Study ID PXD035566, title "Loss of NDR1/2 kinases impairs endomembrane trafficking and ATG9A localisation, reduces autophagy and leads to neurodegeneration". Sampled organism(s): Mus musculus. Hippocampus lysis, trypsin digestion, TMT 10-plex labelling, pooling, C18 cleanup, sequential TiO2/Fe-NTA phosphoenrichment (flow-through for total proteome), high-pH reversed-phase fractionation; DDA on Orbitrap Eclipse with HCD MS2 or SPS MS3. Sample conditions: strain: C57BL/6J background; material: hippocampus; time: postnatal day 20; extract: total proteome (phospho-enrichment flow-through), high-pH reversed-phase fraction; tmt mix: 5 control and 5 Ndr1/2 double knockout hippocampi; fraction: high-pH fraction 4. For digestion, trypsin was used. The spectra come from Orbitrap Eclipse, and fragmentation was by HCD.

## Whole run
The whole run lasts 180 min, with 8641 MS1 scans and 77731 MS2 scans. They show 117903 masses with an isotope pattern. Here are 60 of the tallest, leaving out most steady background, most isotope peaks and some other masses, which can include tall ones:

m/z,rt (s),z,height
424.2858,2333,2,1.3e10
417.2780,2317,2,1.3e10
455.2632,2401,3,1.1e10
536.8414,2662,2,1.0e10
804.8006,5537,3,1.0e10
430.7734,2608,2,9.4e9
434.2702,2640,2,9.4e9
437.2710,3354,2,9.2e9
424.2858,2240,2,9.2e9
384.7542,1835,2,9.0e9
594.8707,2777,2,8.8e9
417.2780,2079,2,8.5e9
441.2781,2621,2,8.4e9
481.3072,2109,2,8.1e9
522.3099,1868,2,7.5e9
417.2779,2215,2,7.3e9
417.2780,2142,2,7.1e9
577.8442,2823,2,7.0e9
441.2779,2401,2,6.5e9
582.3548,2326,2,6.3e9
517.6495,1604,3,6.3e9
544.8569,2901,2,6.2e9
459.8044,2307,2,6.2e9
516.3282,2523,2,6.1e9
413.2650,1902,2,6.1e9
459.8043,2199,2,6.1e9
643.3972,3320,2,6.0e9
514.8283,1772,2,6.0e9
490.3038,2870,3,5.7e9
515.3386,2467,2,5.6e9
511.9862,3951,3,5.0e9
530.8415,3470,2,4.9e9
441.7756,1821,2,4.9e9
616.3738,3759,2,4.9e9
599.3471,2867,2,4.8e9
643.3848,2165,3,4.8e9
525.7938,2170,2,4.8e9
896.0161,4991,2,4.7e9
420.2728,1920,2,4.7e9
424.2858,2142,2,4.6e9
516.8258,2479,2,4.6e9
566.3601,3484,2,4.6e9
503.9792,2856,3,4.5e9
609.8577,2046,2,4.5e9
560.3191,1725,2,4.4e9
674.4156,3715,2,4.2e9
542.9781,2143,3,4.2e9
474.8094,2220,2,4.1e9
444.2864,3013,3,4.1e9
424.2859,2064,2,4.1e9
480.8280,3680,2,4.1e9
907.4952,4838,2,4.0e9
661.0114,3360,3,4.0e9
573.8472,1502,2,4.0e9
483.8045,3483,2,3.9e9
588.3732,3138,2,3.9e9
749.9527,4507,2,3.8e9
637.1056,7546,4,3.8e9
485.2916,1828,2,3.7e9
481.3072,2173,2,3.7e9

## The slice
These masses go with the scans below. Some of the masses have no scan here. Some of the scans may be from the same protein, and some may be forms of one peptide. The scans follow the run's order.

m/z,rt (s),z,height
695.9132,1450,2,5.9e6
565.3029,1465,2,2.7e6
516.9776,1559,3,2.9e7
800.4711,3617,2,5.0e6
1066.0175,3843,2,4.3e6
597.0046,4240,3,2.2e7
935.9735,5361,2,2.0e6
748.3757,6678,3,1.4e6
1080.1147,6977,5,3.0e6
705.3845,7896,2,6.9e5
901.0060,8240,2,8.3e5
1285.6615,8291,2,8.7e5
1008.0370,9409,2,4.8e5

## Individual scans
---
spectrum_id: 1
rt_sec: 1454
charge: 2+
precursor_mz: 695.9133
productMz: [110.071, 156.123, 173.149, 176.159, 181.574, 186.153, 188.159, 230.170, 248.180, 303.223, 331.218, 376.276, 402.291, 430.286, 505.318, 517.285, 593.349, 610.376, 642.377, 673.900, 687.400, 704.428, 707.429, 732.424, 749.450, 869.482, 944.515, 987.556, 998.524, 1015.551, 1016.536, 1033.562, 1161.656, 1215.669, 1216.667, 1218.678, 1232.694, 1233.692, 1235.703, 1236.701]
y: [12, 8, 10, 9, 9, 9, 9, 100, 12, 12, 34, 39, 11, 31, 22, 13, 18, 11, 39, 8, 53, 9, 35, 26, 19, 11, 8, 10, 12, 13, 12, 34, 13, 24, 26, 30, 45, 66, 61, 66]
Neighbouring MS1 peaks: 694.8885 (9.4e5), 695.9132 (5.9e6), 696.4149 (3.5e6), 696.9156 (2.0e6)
Ion assignments:
ion	m/z
y(1)	376.276
y(2)	505.318
y(3)	642.377
b(1)	331.218
b(2)	430.286
b(3)	593.349
b(4)	749.450
b(6)	1015.551
y(5)-NH3	944.515
b(4)-NH3	732.424
b(5)-NH3	869.482
b(6)-NH3	998.524
a(1)	303.223
a(2)	402.291
a(6)	987.556
prec-NH3++	687.400
imm. H	110.071
intact tag	230.170
First choice: (tmt)-TVYRHEK(tmt)
Chance of being right: 99%
From: Ras-related protein Rab-3B (Rab3b, Q9CZT8)

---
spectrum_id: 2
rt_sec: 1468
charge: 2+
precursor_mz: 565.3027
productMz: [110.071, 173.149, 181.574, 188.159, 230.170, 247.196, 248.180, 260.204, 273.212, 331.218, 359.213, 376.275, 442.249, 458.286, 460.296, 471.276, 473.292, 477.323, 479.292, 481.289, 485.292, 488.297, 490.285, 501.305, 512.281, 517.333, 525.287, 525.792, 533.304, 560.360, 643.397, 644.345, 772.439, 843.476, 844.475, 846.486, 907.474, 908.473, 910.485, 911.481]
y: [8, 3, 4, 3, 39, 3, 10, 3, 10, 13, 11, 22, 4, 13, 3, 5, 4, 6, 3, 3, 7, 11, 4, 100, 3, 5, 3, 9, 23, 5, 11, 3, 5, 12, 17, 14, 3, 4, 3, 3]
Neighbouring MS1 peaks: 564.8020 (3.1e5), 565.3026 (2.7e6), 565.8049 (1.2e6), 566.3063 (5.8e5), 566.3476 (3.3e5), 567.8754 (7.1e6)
Ion assignments: none made
First choice: no peptide assigned

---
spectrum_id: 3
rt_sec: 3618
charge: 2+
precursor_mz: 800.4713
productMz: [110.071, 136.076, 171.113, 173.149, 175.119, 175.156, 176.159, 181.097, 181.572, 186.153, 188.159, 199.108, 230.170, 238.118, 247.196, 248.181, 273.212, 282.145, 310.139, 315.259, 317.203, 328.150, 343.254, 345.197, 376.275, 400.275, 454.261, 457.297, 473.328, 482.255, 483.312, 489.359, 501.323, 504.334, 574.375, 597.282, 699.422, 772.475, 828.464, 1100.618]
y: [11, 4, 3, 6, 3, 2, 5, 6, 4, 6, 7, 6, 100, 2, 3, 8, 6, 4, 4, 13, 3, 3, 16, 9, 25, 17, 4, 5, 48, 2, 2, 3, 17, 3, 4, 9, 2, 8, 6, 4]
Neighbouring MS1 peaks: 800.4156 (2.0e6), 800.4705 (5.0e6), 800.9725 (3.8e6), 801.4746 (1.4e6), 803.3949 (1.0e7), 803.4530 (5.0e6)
Ion assignments:
ion	m/z
y(1)	376.275
y(2)	473.328
y(3)	574.375
y(5)	772.475
b(1)	343.254
b(2)	400.275
b(3)	501.323
b(5)	699.422
b(6)	828.464
b(3)-H2O	483.312
a(1)	315.259
int(TP-CO)	171.113
int(TP-H2O)	181.097
int(TP)	199.108
int(PTE-H2O)	310.139
int(PTE)	328.150
intact tag	230.170
First choice: (tmt)-LGTPTEPTTPK(tmt)
Chance of being right: 99%
From: Rho GTPase-activating protein 33 (Arhgap33, Q80YF9)

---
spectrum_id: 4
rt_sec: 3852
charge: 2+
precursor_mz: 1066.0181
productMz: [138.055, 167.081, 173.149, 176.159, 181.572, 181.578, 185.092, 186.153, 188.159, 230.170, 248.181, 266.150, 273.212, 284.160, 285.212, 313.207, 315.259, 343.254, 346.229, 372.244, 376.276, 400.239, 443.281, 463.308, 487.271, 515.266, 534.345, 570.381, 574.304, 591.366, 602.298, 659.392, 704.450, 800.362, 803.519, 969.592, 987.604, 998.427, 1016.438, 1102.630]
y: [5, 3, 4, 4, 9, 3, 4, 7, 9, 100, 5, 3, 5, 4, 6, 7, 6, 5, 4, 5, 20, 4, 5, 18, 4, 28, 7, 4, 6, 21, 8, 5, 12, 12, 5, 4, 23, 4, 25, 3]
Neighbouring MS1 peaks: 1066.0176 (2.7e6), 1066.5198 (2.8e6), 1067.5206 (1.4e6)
Ion assignments:
ion	m/z
y(1)	376.276
y(2)	463.308
y(3)	534.345
y(4)	591.366
y(5)	704.450
y(6)	803.519
y(8)	987.604
y(9)	1102.630
y(8)-H2O	969.592
b(2)-CH4SO	400.239
b(3)-CH4SO	515.266
b(4)-CH4SO	602.298
int(PSV-H2O)	266.150
int(PSV)	284.160
intact tag	230.170
First choice: (tmt)-M(ox)SDSM(ox)DTDPSVLGASK(tmt)
Chance of being right: 99%
From: Ras-related protein Rab-3B (Rab3b, Q9CZT8)

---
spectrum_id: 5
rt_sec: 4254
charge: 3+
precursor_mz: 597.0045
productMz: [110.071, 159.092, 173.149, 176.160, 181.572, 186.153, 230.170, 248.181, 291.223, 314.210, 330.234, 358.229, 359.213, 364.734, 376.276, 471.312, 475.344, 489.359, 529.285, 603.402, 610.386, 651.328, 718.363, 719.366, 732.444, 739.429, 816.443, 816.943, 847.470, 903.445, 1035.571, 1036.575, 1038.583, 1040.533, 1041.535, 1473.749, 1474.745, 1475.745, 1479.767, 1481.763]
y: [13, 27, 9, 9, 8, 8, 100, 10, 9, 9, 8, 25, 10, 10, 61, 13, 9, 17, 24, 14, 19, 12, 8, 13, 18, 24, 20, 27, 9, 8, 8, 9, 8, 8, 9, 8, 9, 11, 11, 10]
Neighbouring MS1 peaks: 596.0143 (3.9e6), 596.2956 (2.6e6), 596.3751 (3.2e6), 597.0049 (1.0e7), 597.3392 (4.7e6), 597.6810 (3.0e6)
Ion assignments:
ion	m/z
y(1)	376.276
y(2)	489.359
y(3)	603.402
y(4)	732.444
y(5)	847.470
b(1)	358.229
b(2)	471.312
b(3)++	314.210
b(6)++	529.285
b(3)-NH3	610.386
b(4)-NH3	739.429
b(6)-NH3	1040.533
a(1)	330.234
imm. W	159.092
intact tag	230.170
b(6)-NH3 isotope	1041.535
First choice: (tmt)-QLREWDENLK(tmt)
Chance of being right: 99%
From: Protein cereblon (Crbn, Q8C7D2)

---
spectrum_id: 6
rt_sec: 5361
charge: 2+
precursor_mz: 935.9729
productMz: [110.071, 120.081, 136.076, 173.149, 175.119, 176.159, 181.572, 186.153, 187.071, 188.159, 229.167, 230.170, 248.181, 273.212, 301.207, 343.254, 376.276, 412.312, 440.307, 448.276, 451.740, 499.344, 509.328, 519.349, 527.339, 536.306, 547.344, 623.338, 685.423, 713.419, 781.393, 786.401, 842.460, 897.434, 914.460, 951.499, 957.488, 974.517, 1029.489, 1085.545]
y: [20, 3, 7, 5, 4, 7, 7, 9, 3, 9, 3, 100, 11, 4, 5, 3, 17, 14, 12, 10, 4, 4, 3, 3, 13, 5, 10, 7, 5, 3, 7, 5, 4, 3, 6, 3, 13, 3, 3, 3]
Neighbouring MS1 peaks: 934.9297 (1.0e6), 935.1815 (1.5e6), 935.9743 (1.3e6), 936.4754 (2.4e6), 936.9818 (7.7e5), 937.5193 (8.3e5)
Ion assignments:
ion	m/z
y(1)	376.276
y(2)	536.306
y(3)	623.338
y(4)	786.401
y(5)	914.460
y(6)	1029.489
b(2)	440.307
b(3)	527.339
b(4)	713.419
b(5)	842.460
b(6)	957.488
b(7)	1085.545
y(5)-NH3	897.434
b(3)-H2O	509.328
a(2)	412.312
a(3)	499.344
a(4)	685.423
imm. Y	136.076
intact tag	230.170
First choice: (tmt)-PISWEDQYSC(cam)K(tmt)
Chance of being right: 99%
From: Protein cereblon (Crbn, Q8C7D2)

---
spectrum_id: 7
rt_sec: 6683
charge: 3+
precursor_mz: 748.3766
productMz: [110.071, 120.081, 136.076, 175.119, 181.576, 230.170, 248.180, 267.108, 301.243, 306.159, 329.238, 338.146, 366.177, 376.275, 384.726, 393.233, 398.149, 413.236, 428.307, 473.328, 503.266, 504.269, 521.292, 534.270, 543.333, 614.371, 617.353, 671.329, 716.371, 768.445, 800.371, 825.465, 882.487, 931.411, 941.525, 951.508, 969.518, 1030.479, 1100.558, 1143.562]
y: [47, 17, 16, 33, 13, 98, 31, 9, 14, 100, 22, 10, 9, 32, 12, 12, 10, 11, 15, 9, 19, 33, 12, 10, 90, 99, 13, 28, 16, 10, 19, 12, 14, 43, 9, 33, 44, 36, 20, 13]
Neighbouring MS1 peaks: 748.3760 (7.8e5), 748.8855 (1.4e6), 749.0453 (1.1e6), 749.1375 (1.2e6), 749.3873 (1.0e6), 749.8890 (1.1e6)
Ion assignments:
ion	m/z
y(1)	175.119
y(2)	306.159
y(4)	534.270
y(5)	671.329
y(6)	800.371
y(7)	931.411
y(8)	1030.479
y(9)	1143.562
b(1)	329.238
b(2)	428.307
b(3)	543.333
b(4)	614.371
b(6)	768.445
b(7)	825.465
b(8)	882.487
b(9)	969.518
b(10)	1100.558
b(9)-H2O	951.508
a(1)	301.243
a(9)	941.525
int(EH)	267.108
int(HLD)	366.177
int(MEH)	398.149
imm. H	110.071
intact tag	230.170
First choice: (tmt)-VVDAPGGGSMLVMEHLDMR
Chance of being right: 99%
From: Ketosamine-3-kinase (Fn3krp, Q8K274)

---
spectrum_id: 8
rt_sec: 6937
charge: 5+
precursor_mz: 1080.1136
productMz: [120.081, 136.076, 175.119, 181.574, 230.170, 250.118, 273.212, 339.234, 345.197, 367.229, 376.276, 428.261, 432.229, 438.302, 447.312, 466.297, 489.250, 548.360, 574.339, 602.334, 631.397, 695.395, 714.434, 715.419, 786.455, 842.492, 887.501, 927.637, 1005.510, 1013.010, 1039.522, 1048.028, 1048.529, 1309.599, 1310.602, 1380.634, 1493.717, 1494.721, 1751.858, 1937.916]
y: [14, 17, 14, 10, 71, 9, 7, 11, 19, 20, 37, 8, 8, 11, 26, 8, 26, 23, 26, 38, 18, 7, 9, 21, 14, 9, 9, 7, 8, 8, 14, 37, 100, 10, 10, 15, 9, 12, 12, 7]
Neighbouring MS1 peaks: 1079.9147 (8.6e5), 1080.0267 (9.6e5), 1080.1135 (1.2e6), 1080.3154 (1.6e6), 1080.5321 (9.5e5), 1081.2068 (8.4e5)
Ion assignments: none made
First choice: no peptide assigned

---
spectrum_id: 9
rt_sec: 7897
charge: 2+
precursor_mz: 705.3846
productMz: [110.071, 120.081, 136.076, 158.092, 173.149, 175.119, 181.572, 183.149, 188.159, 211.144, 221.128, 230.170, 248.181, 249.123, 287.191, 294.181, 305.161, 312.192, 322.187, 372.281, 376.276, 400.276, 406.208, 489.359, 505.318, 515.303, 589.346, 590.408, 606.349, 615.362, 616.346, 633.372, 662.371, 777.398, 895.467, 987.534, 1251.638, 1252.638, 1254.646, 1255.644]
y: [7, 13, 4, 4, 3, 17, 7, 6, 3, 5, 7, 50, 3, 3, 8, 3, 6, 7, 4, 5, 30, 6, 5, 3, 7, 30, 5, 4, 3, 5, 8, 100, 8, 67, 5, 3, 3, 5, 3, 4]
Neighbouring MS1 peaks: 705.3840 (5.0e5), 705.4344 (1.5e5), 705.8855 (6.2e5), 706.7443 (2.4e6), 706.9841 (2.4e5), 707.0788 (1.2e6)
Ion assignments:
ion	m/z
y(1)	175.119
y(2)	322.187
y(5)	633.372
y(7)	895.467
b(1)	287.191
b(2)	400.276
b(3)	515.303
b(4)	662.371
b(5)	777.398
b(7)	987.534
y(1)-NH3	158.092
y(2)-NH3	305.161
y(3)-NH3	406.208
y(5)-H2O	615.362
y(5)-NH3	616.346
a(2)	372.281
int(PL-CO)	183.149
int(PL)	211.144
int(TF-CO)	221.128
int(TF)	249.123
int(PLT-H2O)	294.181
int(PLT)	312.192
imm. F	120.081
intact tag	230.170
First choice: (tmt)-GLDFDPLTFR
Chance of being right: 99%
From: Rho GTPase-activating protein 33 (Arhgap33, Q80YF9)

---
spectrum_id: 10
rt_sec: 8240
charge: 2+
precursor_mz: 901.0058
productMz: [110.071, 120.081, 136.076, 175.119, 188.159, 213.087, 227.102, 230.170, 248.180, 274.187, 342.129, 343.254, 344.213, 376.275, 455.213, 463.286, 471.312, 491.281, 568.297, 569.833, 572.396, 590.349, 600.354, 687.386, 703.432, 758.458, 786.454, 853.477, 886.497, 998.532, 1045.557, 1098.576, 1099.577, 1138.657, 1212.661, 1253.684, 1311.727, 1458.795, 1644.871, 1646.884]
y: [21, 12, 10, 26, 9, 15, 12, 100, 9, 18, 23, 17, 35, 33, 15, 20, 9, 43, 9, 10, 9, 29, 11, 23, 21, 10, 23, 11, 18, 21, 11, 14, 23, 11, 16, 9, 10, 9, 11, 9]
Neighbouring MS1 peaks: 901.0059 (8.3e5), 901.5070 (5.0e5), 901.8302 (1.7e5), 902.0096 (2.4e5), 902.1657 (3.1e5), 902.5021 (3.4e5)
Ion assignments:
ion	m/z
y(1)	175.119
y(2)	274.187
y(7)	886.497
y(9)	1098.576
b(1)	344.213
b(2)	491.281
b(3)	590.349
b(4)	703.432
b(9)-NH3	1253.684
a(2)	463.286
int(PDE)	342.129
int(LPDE)	455.213
int(PDEII)	568.297
imm. F	120.081
intact tag	230.170
First choice: (tmt)-NFVLPDEIIQEVR
Chance of being right: 99%
From: MRG/MORF4L-binding protein (Mrgbp, Q9DAT2)
Another precursor seems to contribute: (tmt)-LQESVPDPELIDLIYC(cam)GRK(tmt) (3+, m/z 901.83): y(1) 376.275, b(2) 471.312, b(3) 600.354, b(4) 687.386, b(5) 786.454, b(7) 998.532, y(7) 1138.657

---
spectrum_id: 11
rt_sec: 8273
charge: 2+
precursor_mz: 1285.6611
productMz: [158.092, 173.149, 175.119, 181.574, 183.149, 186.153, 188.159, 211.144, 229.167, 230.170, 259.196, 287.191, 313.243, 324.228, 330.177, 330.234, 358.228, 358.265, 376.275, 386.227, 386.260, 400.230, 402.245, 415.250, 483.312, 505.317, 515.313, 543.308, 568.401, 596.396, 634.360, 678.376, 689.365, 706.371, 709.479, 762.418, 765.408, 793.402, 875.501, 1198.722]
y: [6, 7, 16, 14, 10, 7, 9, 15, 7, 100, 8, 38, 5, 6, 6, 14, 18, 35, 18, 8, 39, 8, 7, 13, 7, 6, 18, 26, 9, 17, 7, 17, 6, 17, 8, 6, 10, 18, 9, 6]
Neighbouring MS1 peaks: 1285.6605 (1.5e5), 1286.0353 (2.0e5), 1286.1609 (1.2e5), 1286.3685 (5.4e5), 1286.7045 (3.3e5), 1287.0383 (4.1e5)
Ion assignments: none made
First choice: none found
Part of the spectrum fits: (tmt)-GVPIIFADELDDSK(tmt)PPPSSSM(ox)PLILQEEK(tmt) (3+, m/z 1286.04): y(1) 376.275, b(2) 386.260, b(3) 483.312, y(2) 505.317, b(4) 596.396, y(3) 634.360, b(5) 709.479, y(4) 762.418, y(5) 875.501, y(8) 1198.722

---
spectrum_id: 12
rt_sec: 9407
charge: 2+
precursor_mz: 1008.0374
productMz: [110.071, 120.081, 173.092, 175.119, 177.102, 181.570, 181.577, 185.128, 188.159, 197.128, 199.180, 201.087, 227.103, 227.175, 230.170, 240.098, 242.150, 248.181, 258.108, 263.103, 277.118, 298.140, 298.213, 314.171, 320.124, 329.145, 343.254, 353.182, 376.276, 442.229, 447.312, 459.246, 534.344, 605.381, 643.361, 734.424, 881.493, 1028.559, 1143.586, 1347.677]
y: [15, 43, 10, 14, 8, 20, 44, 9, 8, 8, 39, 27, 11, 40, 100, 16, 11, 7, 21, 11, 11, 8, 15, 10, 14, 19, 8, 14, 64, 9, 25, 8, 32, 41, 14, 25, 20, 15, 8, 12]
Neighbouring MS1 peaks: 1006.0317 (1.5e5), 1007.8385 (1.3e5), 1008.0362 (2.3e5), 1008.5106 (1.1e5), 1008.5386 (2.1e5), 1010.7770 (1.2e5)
Ion assignments:
ion	m/z
y(1)	376.276
y(2)	447.312
y(3)	534.344
y(4)	605.381
y(5)	734.424
y(6)	881.493
y(7)	1028.559
y(8)	1143.586
y(10)	1347.677
b(2)	227.175
b(3)	298.213
a(2)	199.180
int(AE-CO)	173.092
int(LA)	185.128
int(AE)	201.087
int(EQ-H2O)	240.098
int(QL)	242.150
int(EQ)	258.108
int(FD)	263.103
int(FE)	277.118
int(LAE)	314.171
int(GFD)	320.124
int(AEQ)	329.145
int(LAEQ)	442.229
imm. F	120.081
intact tag	230.170
First choice: LLAEQLGFDFFEASAK(tmt)
Chance of being right: 99%
From: Ras-related protein Rab-3B (Rab3b, Q9CZT8)

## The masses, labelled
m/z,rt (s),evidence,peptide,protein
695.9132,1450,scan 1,(tmt)-TVYRHEK(tmt),Rab3b
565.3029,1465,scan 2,unknown,-
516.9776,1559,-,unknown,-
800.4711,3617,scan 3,(tmt)-LGTPTEPTTPK(tmt),Arhgap33
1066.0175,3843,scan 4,(tmt)-M(ox)SDSM(ox)DTDPSVLGASK(tmt),Rab3b
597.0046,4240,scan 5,(tmt)-QLREWDENLK(tmt),Crbn
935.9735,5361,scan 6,(tmt)-PISWEDQYSC(cam)K(tmt),Crbn
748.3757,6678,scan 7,(tmt)-VVDAPGGGSMLVMEHLDMR,Fn3krp
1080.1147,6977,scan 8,unknown,-
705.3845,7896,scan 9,(tmt)-GLDFDPLTFR,Arhgap33
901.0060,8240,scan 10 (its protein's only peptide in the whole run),(tmt)-NFVLPDEIIQEVR,Mrgbp (rests on one peptide)
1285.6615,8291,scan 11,unknown,-
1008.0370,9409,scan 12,LLAEQLGFDFFEASAK(tmt),Rab3b

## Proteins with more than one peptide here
- Scans 1, 4 and 12: 3 peptides of Ras-related protein Rab-3B (Rab3b, Q9CZT8). These scans cover residues 63-69, 152-167 and 187-202 of its 219 residues.
- Scans 3 and 9: 2 peptides of Rho GTPase-activating protein 33 (Arhgap33, Q80YF9). These scans cover residues 580-590 and 759-768 of its 1305 residues.
- Scans 5 and 6: 2 peptides of Protein cereblon (Crbn, Q8C7D2). These scans cover residues 215-225 and 263-272 of its 445 residues.